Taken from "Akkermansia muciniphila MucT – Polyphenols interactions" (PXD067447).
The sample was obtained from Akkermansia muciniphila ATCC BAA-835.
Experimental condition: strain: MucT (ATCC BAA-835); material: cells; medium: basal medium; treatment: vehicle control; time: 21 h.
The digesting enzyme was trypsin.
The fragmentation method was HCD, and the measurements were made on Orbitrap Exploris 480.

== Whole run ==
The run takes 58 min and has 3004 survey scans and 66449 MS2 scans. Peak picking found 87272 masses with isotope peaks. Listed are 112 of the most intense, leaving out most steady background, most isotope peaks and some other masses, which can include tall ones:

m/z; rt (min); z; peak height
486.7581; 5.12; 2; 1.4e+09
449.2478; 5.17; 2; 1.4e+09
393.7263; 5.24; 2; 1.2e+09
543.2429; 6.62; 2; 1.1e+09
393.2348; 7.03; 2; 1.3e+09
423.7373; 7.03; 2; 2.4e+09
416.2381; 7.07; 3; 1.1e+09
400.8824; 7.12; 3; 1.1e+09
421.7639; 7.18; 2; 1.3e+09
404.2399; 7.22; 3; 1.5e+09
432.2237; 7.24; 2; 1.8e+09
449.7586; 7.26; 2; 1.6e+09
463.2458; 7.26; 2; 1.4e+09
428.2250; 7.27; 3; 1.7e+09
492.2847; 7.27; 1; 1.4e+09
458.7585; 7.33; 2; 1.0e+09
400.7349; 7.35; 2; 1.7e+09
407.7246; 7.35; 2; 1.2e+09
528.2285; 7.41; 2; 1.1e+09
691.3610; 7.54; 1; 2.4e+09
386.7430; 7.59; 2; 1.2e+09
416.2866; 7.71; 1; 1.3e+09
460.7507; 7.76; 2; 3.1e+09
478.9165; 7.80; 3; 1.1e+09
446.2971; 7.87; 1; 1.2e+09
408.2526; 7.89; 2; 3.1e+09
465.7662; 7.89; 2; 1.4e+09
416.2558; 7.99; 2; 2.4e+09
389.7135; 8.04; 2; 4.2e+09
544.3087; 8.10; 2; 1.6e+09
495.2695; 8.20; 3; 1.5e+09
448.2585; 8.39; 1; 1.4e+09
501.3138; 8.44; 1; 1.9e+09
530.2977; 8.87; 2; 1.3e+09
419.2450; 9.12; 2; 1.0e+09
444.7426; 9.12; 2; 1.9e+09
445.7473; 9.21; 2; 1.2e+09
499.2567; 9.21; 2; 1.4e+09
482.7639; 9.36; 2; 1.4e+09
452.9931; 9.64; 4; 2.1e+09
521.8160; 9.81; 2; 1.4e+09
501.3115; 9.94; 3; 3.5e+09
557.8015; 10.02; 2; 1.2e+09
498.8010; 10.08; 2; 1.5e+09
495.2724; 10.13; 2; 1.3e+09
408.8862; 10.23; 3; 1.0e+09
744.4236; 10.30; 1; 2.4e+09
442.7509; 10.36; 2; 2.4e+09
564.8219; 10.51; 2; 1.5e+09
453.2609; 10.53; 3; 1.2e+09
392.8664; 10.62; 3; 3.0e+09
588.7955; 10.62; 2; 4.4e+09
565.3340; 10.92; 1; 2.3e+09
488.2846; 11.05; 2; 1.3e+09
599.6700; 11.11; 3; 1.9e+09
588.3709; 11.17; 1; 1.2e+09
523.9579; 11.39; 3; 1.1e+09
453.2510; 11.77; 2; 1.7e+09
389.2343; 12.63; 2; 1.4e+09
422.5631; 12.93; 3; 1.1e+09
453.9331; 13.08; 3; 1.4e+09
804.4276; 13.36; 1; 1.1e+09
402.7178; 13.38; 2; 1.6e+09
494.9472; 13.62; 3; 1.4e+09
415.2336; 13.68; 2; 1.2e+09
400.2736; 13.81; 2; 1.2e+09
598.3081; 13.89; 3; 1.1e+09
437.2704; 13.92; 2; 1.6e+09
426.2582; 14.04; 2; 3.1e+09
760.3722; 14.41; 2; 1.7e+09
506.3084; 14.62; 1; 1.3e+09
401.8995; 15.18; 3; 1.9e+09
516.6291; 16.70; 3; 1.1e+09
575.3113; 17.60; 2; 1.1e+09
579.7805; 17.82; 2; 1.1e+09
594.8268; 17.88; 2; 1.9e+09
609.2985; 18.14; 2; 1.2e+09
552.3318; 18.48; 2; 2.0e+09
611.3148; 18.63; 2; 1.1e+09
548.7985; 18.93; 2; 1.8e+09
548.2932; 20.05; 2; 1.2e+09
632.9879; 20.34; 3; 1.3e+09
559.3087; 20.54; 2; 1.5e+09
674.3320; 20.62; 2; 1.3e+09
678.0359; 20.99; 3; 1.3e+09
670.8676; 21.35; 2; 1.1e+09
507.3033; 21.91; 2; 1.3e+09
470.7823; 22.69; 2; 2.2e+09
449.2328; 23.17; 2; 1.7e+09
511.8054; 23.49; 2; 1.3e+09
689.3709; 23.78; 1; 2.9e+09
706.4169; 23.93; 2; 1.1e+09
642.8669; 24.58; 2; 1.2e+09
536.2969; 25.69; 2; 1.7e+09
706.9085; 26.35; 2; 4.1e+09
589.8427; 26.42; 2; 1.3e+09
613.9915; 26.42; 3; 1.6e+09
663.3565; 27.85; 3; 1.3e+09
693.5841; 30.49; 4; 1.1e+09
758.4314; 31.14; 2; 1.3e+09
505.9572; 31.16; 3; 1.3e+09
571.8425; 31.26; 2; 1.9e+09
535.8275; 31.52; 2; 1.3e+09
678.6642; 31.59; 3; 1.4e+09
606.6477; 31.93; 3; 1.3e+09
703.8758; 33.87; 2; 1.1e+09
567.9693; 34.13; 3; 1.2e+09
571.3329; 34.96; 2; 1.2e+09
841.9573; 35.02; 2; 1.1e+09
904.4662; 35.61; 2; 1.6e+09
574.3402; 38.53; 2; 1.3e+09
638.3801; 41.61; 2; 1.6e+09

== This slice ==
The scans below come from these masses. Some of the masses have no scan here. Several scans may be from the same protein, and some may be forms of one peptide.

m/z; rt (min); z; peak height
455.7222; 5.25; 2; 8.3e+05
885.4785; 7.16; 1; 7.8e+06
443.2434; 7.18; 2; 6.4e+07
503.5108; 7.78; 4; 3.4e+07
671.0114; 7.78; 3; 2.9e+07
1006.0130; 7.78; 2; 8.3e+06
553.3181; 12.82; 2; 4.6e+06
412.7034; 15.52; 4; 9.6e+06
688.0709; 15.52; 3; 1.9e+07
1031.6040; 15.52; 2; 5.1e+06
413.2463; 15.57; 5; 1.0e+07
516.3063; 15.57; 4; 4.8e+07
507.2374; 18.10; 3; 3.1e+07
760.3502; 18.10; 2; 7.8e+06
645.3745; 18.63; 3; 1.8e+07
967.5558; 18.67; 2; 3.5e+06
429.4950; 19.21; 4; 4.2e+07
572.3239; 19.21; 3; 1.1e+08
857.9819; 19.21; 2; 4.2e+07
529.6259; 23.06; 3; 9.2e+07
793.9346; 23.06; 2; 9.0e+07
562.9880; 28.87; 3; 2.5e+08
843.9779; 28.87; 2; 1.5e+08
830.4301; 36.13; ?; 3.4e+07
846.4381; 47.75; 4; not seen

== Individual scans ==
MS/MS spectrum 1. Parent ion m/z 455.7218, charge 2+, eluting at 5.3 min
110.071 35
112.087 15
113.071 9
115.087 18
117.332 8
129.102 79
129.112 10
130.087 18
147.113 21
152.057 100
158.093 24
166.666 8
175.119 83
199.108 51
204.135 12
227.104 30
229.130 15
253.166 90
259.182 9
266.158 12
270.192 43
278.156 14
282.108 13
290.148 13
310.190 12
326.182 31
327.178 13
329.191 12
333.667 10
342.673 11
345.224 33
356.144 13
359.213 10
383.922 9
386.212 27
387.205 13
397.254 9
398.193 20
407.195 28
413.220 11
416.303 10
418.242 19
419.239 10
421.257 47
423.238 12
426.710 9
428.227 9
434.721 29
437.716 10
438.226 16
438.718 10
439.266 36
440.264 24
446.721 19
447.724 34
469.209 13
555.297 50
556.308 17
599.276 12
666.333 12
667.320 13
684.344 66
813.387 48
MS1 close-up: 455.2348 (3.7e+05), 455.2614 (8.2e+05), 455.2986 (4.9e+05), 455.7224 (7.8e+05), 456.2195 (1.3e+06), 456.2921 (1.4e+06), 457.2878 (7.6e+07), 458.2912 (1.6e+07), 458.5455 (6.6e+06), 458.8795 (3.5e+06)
Top hit: PEEHKDR
Est. probability: 99%
Assignments:
| m/z | ion |
|---|---|
| 110.071 | imm. H |
| 112.087 | imm. R-NH3 |
| 129.112 | imm. R |
| 158.093 | y1-NH3 |
| 175.119 | y1 |
| 199.108 | a2 |
| 227.104 | b2 |
| 278.156 | y4^2 |
| 290.148 | y2 |
| 333.667 | y5-H2O^2 |
| 342.673 | y5^2 |
| 356.144 | b3 |
| 398.193 | y6-H2O^2 |
| 407.195 | y6^2 |
| 418.242 | y3 |
| 446.721 | parent-H2O^2 |
| 555.297 | y4 |
| 666.333 | y5-H2O |
| 667.320 | y5-NH3 |
| 684.344 | y5 |
| 813.387 | y6 |

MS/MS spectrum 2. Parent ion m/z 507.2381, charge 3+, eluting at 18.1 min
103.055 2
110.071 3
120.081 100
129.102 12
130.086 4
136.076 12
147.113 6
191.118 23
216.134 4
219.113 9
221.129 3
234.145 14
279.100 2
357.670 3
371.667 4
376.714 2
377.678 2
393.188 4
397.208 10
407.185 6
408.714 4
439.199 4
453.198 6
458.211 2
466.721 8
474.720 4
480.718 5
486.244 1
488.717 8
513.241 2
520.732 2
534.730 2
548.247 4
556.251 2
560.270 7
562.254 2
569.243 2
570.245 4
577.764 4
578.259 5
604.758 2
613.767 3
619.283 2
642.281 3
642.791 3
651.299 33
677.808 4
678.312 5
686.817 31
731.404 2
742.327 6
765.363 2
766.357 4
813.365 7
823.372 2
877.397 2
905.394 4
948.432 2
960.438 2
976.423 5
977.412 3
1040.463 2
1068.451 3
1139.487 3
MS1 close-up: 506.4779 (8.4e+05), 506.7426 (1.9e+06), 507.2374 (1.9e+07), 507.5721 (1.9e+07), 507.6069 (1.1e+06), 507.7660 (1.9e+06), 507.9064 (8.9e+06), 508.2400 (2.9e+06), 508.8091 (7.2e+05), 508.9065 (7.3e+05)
Top hit: FAFERDGHYYSK
Est. probability: 99%
Assignments:
| m/z | ion |
|---|---|
| 110.071 | imm. H |
| 120.081 | imm. F |
| 129.102 | y1-H2O |
| 130.086 | y1-NH3 |
| 136.076 | imm. Y |
| 147.113 | y1 |
| 191.118 | a2 |
| 216.134 | y2-H2O |
| 219.113 | b2 |
| 234.145 | y2 |
| 377.678 | y6^2 |
| 397.208 | y3 |
| 458.211 | y11^3 |
| 480.718 | b8^2 |
| 513.241 | y8^2 |
| 548.247 | int(FERD) |
| 560.270 | y4 |
| 562.254 | b9^2 |
| 577.764 | y9^2 |
| 642.791 | y10-NH3^2 |
| 651.299 | y10^2 |
| 677.808 | y11-H2O^2 |
| 678.312 | y11-H2O^2+i |
| 686.817 | y11^2 |
| 766.357 | b6 |
| 823.372 | b7 |
| 960.438 | b8 |

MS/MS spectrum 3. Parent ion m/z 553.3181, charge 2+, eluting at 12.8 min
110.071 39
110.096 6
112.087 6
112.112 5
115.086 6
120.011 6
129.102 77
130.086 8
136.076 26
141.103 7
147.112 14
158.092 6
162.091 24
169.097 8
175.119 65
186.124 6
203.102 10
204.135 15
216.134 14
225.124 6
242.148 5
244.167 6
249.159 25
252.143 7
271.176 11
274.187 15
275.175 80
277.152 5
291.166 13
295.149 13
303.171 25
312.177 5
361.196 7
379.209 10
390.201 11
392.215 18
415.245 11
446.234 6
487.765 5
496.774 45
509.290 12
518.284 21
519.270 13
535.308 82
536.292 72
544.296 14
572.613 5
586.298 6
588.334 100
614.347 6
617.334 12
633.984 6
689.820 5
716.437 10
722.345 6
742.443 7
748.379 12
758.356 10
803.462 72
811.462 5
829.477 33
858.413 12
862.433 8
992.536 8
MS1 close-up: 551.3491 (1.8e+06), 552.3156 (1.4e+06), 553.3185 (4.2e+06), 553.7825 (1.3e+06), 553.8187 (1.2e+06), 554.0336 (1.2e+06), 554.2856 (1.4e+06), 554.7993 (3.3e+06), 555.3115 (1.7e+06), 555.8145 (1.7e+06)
Top hit: no reliable match

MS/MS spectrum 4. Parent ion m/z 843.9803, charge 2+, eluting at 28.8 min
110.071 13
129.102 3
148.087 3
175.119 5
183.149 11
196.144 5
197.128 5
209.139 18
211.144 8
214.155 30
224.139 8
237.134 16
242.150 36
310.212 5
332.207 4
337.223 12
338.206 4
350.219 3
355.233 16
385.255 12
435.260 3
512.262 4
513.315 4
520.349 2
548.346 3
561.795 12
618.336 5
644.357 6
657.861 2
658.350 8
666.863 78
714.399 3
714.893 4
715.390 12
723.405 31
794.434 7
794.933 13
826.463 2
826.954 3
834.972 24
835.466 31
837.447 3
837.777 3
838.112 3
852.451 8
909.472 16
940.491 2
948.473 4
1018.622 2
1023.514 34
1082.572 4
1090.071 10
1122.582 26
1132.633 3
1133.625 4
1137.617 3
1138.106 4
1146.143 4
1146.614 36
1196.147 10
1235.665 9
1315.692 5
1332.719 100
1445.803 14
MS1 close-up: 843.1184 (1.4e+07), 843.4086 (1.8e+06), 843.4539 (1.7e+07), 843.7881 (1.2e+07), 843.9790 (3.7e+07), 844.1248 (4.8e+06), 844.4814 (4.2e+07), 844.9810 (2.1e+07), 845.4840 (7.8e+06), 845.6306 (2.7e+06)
Top hit: QILPIVNGHAMQPLR
Est. probability: 99%
Assignments:
| m/z | ion |
|---|---|
| 110.071 | imm. H |
| 175.119 | y1 |
| 183.149 | int(LP-CO) |
| 211.144 | int(LP) |
| 214.155 | a2 |
| 224.139 | b2-H2O |
| 242.150 | b2 |
| 310.212 | int(PIV) |
| 337.223 | b3-H2O |
| 338.206 | b3-NH3 |
| 355.233 | b3 |
| 385.255 | y3 |
| 435.260 | b4-NH3 |
| 512.262 | y9^2 |
| 513.315 | y4 |
| 548.346 | b5-NH3 |
| 561.795 | y10^2 |
| 618.336 | y11^2 |
| 644.357 | y5 |
| 658.350 | y12-NH3^2 |
| 666.863 | y12^2 |
| 714.893 | y13-NH3^2 |
| 715.390 | y6 |
| 723.405 | y13^2 |
| 834.972 | parent-H2O^2 |
| 835.466 | parent-NH3^2 |
| 852.451 | y7 |
| 909.472 | y8 |
| 1023.514 | y9 |
| 1122.582 | y10 |
| 1235.665 | y11 |
| 1315.692 | y12-NH3 |
| 1332.719 | y12 |
| 1445.803 | y13 |

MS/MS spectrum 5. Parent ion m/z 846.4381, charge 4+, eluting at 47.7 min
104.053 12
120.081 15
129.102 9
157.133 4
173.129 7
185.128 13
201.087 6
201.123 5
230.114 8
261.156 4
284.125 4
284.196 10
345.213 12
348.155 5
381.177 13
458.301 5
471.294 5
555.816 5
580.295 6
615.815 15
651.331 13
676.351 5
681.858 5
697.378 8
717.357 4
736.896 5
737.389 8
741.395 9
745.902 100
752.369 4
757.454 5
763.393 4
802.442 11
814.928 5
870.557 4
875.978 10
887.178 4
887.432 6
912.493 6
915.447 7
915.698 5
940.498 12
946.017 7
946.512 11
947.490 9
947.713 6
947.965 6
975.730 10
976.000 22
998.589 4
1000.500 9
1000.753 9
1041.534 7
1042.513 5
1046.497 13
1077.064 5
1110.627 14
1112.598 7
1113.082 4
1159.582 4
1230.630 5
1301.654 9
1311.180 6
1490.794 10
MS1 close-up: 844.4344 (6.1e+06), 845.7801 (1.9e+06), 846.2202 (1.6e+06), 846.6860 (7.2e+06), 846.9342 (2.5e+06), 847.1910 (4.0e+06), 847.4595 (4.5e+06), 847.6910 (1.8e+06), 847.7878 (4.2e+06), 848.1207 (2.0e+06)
Top hit: LAVMGGFSPADLAAMAEFIPPADPKREEPINK
Est. probability: 99%
Assignments:
| m/z | ion |
|---|---|
| 104.053 | imm. M |
| 120.081 | imm. F |
| 129.102 | y1-H2O |
| 157.133 | a2 |
| 185.128 | b2 |
| 201.087 | int(AE) |
| 261.156 | y2 |
| 284.125 | int(PAD) |
| 284.196 | b3 |
| 348.155 | int(AEF) |
| 381.177 | int(PPAD) |
| 471.294 | y4 |
| 555.816 | y9^2 |
| 676.351 | b7 |
| 697.378 | y12^2 |
| 736.896 | y13-H2O^2 |
| 737.389 | y13-NH3^2 |
| 745.902 | y13^2 |
| 802.442 | y14^2 |
| 875.978 | y15^2 |
| 940.498 | y16^2 |
| 1041.534 | y18^2 |
| 1046.497 | b11 |
| 1077.064 | y19^2 |
| 1110.627 | y9 |
| 1159.582 | b12 |
| 1230.630 | b13 |
| 1301.654 | b14 |
| 1490.794 | y13 |

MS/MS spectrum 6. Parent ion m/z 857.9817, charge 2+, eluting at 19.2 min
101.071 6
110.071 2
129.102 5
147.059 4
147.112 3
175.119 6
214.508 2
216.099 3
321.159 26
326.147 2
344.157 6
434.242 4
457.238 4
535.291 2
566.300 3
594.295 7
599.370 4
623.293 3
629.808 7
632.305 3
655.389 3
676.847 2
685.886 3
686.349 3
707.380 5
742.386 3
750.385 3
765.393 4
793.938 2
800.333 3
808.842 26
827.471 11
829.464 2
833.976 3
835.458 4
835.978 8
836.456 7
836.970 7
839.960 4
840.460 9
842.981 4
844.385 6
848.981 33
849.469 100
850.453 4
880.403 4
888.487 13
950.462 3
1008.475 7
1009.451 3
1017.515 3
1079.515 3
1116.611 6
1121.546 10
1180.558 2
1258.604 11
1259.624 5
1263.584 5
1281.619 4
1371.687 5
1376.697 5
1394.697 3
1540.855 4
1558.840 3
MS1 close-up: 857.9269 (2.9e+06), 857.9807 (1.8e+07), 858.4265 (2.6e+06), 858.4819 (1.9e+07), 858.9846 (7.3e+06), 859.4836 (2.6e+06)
Top hit: KGLGSRVEGITASNLGR
Est. probability: 90%
Assignments:
| m/z | ion |
|---|---|
| 175.119 | y1 |
| 434.242 | b9-NH3^2 |
| 599.370 | b6 |
| 685.886 | b14^2 |
| 793.938 | y16^2 |
| 827.471 | b8 |
| 848.981 | parent-H2O^2 |
| 849.469 | parent-NH3^2 |
| 888.487 | y9 |
| 1017.515 | y10 |
| 1116.611 | y11 |
| 1540.855 | b16 |

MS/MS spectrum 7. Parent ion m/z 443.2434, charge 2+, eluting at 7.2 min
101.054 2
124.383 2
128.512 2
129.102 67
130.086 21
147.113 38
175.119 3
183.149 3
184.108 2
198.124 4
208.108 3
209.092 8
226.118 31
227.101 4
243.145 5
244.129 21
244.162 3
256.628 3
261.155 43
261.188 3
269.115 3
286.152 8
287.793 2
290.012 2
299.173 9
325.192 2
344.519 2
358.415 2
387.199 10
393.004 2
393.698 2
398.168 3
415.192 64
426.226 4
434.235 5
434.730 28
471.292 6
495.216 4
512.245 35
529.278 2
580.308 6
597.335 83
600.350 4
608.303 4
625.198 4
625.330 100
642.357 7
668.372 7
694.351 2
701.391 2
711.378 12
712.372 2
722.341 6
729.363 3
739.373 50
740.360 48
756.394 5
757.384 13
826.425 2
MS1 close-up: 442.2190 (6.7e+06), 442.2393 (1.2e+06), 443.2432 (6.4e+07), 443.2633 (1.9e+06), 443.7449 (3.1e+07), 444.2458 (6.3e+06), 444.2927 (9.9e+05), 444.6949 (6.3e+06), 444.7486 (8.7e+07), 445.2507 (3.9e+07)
Top hit: REEPINK
Est. probability: 99%
Assignments:
| m/z | ion |
|---|---|
| 129.102 | y1-H2O |
| 130.086 | y1-NH3 |
| 147.113 | y1 |
| 209.092 | int(EP-H2O) |
| 227.101 | int(EP) |
| 243.145 | y2-H2O |
| 244.129 | y2-NH3 |
| 256.628 | b4^2 |
| 261.155 | y2 |
| 286.152 | b2 |
| 387.199 | a3 |
| 398.168 | b3-NH3 |
| 415.192 | b3 |
| 434.235 | parent-H2O^2 |
| 434.730 | parent-NH3^2 |
| 471.292 | y4 |
| 495.216 | b4-NH3 |
| 512.245 | b4 |
| 597.335 | a5 |
| 608.303 | b5-NH3 |
| 625.330 | b5 |
| 711.378 | a6 |
| 722.341 | b6-NH3 |
| 739.373 | b6 |

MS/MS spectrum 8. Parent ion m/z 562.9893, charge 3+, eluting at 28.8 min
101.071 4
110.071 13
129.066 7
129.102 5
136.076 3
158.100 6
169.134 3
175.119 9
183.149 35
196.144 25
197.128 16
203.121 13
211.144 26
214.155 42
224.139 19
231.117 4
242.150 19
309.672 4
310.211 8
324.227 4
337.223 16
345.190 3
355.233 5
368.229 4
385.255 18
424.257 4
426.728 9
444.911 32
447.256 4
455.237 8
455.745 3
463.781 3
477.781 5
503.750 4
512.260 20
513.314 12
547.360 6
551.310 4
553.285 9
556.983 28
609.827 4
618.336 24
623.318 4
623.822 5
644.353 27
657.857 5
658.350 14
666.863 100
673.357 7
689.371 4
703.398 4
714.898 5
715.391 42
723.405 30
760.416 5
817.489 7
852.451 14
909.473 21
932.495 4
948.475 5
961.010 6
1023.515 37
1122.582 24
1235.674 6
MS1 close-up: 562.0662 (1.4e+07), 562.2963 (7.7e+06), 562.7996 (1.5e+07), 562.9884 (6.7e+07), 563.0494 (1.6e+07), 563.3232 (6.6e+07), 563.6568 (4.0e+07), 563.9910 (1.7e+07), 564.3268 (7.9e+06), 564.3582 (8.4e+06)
The same neutral mass as scan 4, at another charge and at about the same time. Shared peaks include scan 4's y8, y9, y9^2, y10, y11, y11^2, y12^2 and y13^2.
Top hit: QILPIVNGHAMQPLR
Est. probability: 99%
Assignments:
| m/z | ion |
|---|---|
| 101.071 | a1 |
| 110.071 | imm. H |
| 175.119 | y1 |
| 183.149 | int(LP-CO) |
| 211.144 | int(LP) |
| 214.155 | a2 |
| 224.139 | b2-H2O |
| 242.150 | b2 |
| 310.211 | int(PIV) |
| 324.227 | int(ILP) |
| 337.223 | b3-H2O |
| 355.233 | b3 |
| 368.229 | y3-NH3 |
| 385.255 | y3 |
| 424.257 | int(PIVN) |
| 426.728 | y7^2 |
| 444.911 | y12^3 |
| 455.237 | y8^2 |
| 477.781 | b9-H2O^2 |
| 503.750 | y9-NH3^2 |
| 512.260 | y9^2 |
| 513.314 | y4 |
| 547.360 | b5-H2O |
| 553.285 | y10-NH3^2 |
| 556.983 | parent-H2O^3 |
| 609.827 | y11-NH3^2 |
| 618.336 | y11^2 |
| 644.353 | y5 |
| 658.350 | y12-NH3^2 |
| 666.863 | y12^2 |
| 714.898 | y13-NH3^2 |
| 715.391 | y6 |
| 723.405 | y13^2 |
| 817.489 | b8-H2O |
| 852.451 | y7 |
| 909.473 | y8 |
| 1023.515 | y9 |
| 1122.582 | y10 |
| 1235.674 | y11 |

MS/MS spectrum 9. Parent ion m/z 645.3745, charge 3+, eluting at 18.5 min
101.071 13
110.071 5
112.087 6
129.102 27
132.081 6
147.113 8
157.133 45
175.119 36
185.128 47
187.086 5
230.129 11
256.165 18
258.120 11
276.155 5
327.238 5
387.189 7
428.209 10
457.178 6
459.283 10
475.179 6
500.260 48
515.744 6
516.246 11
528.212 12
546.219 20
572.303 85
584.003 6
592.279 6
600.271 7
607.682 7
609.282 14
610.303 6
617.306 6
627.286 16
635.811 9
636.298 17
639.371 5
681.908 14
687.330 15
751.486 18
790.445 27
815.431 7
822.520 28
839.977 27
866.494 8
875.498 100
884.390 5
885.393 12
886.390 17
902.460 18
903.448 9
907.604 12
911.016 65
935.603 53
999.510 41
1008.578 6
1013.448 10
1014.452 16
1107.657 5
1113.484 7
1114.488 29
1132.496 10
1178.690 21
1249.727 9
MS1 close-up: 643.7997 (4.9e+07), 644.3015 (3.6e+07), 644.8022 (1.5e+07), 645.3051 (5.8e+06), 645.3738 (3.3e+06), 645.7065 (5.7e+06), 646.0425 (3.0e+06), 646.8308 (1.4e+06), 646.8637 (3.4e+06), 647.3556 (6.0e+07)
Top hit: LAAVTRPLLPSKDPAQEK
Est. probability: 99%
Assignments:
| m/z | ion |
|---|---|
| 101.071 | imm. Q |
| 112.087 | imm. R-NH3 |
| 129.102 | y1-H2O |
| 147.113 | y1 |
| 157.133 | a2 |
| 185.128 | b2 |
| 256.165 | b3 |
| 276.155 | y2 |
| 387.189 | y3-NH3 |
| 500.260 | y9^2 |
| 572.303 | y5 |
| 584.003 | y16^3 |
| 607.682 | y17^3 |
| 639.371 | parent-H2O^3 |
| 681.908 | b13^2 |
| 687.330 | y6 |
| 790.445 | y14^2 |
| 815.431 | y7 |
| 822.520 | b8 |
| 839.977 | y15^2 |
| 866.494 | y16-H2O^2 |
| 875.498 | y16^2 |
| 902.460 | y8 |
| 907.604 | a9 |
| 911.016 | y17^2 |
| 935.603 | b9 |
| 999.510 | y9 |

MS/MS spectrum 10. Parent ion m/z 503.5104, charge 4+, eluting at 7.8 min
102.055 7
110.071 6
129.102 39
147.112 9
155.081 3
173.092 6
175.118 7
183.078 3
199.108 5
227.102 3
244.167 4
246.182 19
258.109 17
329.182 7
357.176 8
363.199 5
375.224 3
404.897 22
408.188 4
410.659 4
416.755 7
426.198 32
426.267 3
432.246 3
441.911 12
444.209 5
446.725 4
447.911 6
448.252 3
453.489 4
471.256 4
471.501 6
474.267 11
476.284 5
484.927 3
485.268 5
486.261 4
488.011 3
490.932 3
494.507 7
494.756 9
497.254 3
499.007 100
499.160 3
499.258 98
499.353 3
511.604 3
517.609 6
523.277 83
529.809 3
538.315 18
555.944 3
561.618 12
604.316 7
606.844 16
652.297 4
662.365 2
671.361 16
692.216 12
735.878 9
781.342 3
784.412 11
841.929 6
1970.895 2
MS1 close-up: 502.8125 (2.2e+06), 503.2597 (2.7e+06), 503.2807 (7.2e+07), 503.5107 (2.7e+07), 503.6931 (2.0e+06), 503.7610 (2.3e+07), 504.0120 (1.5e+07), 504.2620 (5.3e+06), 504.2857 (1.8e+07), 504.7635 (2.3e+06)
Top hit: EAKDPEEHKDRTVISTR
Est. probability: 99%
Assignments:
| m/z | ion |
|---|---|
| 102.055 | a1 |
| 110.071 | imm. H |
| 173.092 | a2 |
| 175.118 | y1 |
| 183.078 | b2-H2O |
| 199.108 | int(PE-CO) |
| 227.102 | int(PE) |
| 329.182 | b3 |
| 363.199 | y3 |
| 404.897 | y10^3 |
| 416.755 | y7^2 |
| 426.198 | b4-H2O |
| 444.209 | b4 |
| 447.911 | y11^3 |
| 453.489 | y15^4 |
| 474.267 | y8^2 |
| 476.284 | y4 |
| 490.932 | y12^3 |
| 499.007 | parent-H2O^4 |
| 499.258 | parent-NH3^4 |
| 523.277 | y13^3 |
| 529.809 | y9-NH3^2 |
| 538.315 | y9^2 |
| 561.618 | y14^3 |
| 604.316 | y15^3 |
| 606.844 | y10^2 |
| 652.297 | b6-H2O |
| 662.365 | y11-H2O^2 |
| 671.361 | y11^2 |
| 735.878 | y12^2 |
| 781.342 | b7-H2O |
| 784.412 | y13^2 |
| 841.929 | y14^2 |

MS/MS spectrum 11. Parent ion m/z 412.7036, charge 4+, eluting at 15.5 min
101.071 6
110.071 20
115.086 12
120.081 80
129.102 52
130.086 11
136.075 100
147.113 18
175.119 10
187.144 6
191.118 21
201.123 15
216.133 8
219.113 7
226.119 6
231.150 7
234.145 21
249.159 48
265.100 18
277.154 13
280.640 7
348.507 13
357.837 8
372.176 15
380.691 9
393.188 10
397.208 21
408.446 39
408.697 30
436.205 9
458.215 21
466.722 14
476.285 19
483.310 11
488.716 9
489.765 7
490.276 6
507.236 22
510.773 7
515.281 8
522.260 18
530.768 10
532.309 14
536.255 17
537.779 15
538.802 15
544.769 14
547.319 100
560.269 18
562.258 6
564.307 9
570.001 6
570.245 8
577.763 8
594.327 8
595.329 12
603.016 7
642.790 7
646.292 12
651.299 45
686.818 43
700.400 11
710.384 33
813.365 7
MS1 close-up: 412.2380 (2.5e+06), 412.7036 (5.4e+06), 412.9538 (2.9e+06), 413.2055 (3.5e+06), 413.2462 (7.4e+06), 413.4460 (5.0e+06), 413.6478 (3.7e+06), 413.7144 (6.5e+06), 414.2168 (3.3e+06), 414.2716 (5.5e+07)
Compared with scan 2, this peptide measures about 128.09 Da heavier. Recurring here: that scan's y1, y2, y3, y4, y9^2, y10^2, y11^2 and y11^3. Moved by the same mass, divided by the ion's charge: that scan's b8^2 to 544.769 (b9^2 here).
Top hit: KFAFERDGHYYSK
Est. probability: 99%
Assignments:
| m/z | ion |
|---|---|
| 110.071 | imm. H |
| 120.081 | imm. F |
| 129.102 | y1-H2O |
| 130.086 | y1-NH3 |
| 136.075 | imm. Y |
| 147.113 | y1 |
| 191.118 | int(FA-CO) |
| 216.133 | y2-H2O |
| 219.113 | int(FA) |
| 234.145 | y2 |
| 280.640 | y4^2 |
| 397.208 | y3 |
| 408.446 | parent-NH3^4 |
| 408.697 | parent-NH3^4+i |
| 458.215 | y11^3 |
| 507.236 | y12^3 |
| 536.255 | b9-NH3^2 |
| 544.769 | b9^2 |
| 560.269 | y4 |
| 577.763 | y9^2 |
| 642.790 | y10-NH3^2 |
| 651.299 | y10^2 |
| 686.818 | y11^2 |

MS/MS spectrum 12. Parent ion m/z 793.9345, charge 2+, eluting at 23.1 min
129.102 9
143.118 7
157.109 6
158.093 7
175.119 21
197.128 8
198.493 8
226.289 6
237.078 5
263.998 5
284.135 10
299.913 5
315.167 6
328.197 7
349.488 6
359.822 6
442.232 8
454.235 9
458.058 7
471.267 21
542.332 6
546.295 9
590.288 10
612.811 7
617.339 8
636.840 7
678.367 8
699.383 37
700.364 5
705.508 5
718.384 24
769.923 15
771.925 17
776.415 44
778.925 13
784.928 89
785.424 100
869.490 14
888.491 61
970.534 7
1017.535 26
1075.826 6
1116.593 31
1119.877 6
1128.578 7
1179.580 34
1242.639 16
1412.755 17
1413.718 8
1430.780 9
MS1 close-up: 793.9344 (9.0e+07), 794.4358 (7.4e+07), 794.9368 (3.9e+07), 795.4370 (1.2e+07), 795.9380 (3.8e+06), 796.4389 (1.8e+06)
Relative to scan 6, the neutral mass is about 128.09 Da lighter. The peaks in common include that scan's y1, y9, y10 and y11. Shifted by that mass: that scan's b6 to 471.267 (b5 here), b8 to 699.383 (b7 here), b16 to 1412.755 (b15 here).
Top hit: GLGSRVEGITASNLGR
Est. probability: 99%
Assignments:
| m/z | ion |
|---|---|
| 143.118 | a2 |
| 157.109 | y1-H2O |
| 158.093 | y1-NH3 |
| 175.119 | y1 |
| 315.167 | b4 |
| 328.197 | y3-NH3 |
| 454.235 | b5-NH3 |
| 471.267 | b5 |
| 546.295 | y5 |
| 612.811 | b13-H2O^2 |
| 617.339 | y6 |
| 678.367 | b14^2 |
| 699.383 | b7 |
| 700.364 | y7-H2O |
| 718.384 | y7 |
| 784.928 | parent-H2O^2 |
| 785.424 | parent-NH3^2 |
| 869.490 | b9 |
| 888.491 | y9 |
| 970.534 | b10 |
| 1017.535 | y10 |
| 1116.593 | y11 |
| 1242.639 | b13 |
| 1412.755 | b15 |

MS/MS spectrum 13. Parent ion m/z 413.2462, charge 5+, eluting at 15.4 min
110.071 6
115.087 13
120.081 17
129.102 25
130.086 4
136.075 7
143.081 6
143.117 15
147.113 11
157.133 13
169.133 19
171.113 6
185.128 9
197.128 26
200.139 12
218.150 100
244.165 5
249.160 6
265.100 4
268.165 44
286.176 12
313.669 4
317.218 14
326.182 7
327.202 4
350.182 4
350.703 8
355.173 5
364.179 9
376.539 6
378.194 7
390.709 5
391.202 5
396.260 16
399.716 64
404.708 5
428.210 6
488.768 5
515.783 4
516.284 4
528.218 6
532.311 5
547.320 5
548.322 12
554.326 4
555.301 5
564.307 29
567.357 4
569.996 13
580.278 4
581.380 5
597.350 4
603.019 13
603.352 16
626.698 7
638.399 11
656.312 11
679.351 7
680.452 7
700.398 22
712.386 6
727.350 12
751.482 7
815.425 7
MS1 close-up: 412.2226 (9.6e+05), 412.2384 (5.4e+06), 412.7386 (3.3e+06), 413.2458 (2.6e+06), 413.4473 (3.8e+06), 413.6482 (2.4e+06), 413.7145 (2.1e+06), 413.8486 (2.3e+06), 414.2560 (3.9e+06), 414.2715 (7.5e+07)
Against scan 9, this peptide measures about 128.09 Da heavier. The peaks in common include scan 9's b2 and y1. Shifted by that mass, divided by the ion's charge: scan 9's y5 to 700.398 (y6 here), y6 to 815.425 (y7 here), y9^2 to 564.307 (y10^2 here), y16^3 to 626.698 (y17^3 here).
Top hit: LAAVTRPLLPSKDPAQEKK
Est. probability: 99%
Assignments:
| m/z | ion |
|---|---|
| 129.102 | y1-H2O |
| 130.086 | y1-NH3 |
| 147.113 | y1 |
| 157.133 | a2 |
| 185.128 | b2 |
| 350.703 | y6^2 |
| 376.539 | y10^3 |
| 428.210 | int(PSKD) |
| 515.783 | y9^2 |
| 516.284 | y9^2+i |
| 532.311 | y4 |
| 555.301 | y10-H2O^2 |
| 564.307 | y10^2 |
| 569.996 | y15^3 |
| 603.019 | y16^3 |
| 603.352 | y5 |
| 626.698 | y17^3 |
| 700.398 | y6 |
| 815.425 | y7 |

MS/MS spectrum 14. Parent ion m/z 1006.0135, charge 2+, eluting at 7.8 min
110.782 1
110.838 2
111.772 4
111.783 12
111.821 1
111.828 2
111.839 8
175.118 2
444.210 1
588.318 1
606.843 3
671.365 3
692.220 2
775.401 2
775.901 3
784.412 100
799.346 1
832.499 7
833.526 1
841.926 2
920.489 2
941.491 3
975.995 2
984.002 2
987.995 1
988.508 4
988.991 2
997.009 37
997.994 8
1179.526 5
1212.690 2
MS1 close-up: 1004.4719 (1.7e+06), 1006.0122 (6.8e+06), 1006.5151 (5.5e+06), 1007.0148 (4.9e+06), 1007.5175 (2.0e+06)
Same neutral mass as scan 10, at another charge and at about the same time. Shared peaks include that scan's b4, y1, y10^2, y11^2, y13^2 and y14^2.
Top hit: EAKDPEEHKDRTVISTR
Est. probability: 90%
Assignments:
| m/z | ion |
|---|---|
| 175.118 | y1 |
| 444.210 | b4 |
| 606.843 | y10^2 |
| 671.365 | y11^2 |
| 775.401 | y13-H2O^2 |
| 775.901 | y13-NH3^2 |
| 784.412 | y13^2 |
| 799.346 | b7 |
| 832.499 | y7 |
| 841.926 | y14^2 |
| 941.491 | y16^2 |
| 997.009 | parent-H2O^2 |
| 1179.526 | b10 |
| 1212.690 | y10 |

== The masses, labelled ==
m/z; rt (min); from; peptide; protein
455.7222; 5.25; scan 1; PEEHKDR; Uncharacterized protein (B2UNJ0)
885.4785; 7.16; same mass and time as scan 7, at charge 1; REEPINK; Uncharacterized protein (B2UNJ0)
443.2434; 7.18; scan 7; REEPINK; Uncharacterized protein (B2UNJ0)
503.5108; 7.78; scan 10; EAKDPEEHKDRTVISTR; Uncharacterized protein (B2UNJ0)
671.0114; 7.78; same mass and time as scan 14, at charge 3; EAKDPEEHKDRTVISTR; Uncharacterized protein (B2UNJ0)
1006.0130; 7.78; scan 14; EAKDPEEHKDRTVISTR; Uncharacterized protein (B2UNJ0)
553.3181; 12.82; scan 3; unassigned; -
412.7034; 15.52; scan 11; KFAFERDGHYYSK; Uncharacterized protein (B2UNJ0)
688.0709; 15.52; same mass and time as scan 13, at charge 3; LAAVTRPLLPSKDPAQEKK; Uncharacterized protein (B2UNJ0)
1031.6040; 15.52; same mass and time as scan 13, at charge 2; LAAVTRPLLPSKDPAQEKK; Uncharacterized protein (B2UNJ0)
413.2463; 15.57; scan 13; LAAVTRPLLPSKDPAQEKK; Uncharacterized protein (B2UNJ0)
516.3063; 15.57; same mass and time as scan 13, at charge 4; LAAVTRPLLPSKDPAQEKK; Uncharacterized protein (B2UNJ0)
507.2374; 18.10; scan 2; FAFERDGHYYSK; Uncharacterized protein (B2UNJ0)
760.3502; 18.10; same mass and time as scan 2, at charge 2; FAFERDGHYYSK; Uncharacterized protein (B2UNJ0)
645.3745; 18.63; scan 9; LAAVTRPLLPSKDPAQEK; Uncharacterized protein (B2UNJ0)
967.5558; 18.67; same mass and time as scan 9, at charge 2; LAAVTRPLLPSKDPAQEK; Uncharacterized protein (B2UNJ0)
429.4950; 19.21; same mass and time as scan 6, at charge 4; KGLGSRVEGITASNLGR; Uncharacterized protein (B2UNJ0)
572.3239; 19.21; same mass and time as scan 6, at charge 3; KGLGSRVEGITASNLGR; Uncharacterized protein (B2UNJ0)
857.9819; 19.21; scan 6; KGLGSRVEGITASNLGR; Uncharacterized protein (B2UNJ0)
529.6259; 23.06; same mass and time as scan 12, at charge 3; GLGSRVEGITASNLGR; Uncharacterized protein (B2UNJ0)
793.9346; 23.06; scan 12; GLGSRVEGITASNLGR; Uncharacterized protein (B2UNJ0)
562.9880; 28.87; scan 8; QILPIVNGHAMQPLR; Uncharacterized protein (B2UNJ0)
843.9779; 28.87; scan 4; QILPIVNGHAMQPLR; Uncharacterized protein (B2UNJ0)
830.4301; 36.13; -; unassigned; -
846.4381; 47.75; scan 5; LAVMGGFSPADLAAMAEFIPPADPKREEPINK; Uncharacterized protein (B2UNJ0)

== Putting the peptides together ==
- Scans 1, 2, 4, 5, 6, 7, 8, 9, 10, 11, 12, 13 and 14: 11 peptides of Uncharacterized protein (Amuc_0464, B2UNJ0). These scans cover residues 54-66, 96-127 and 138-205 of its 209 residues.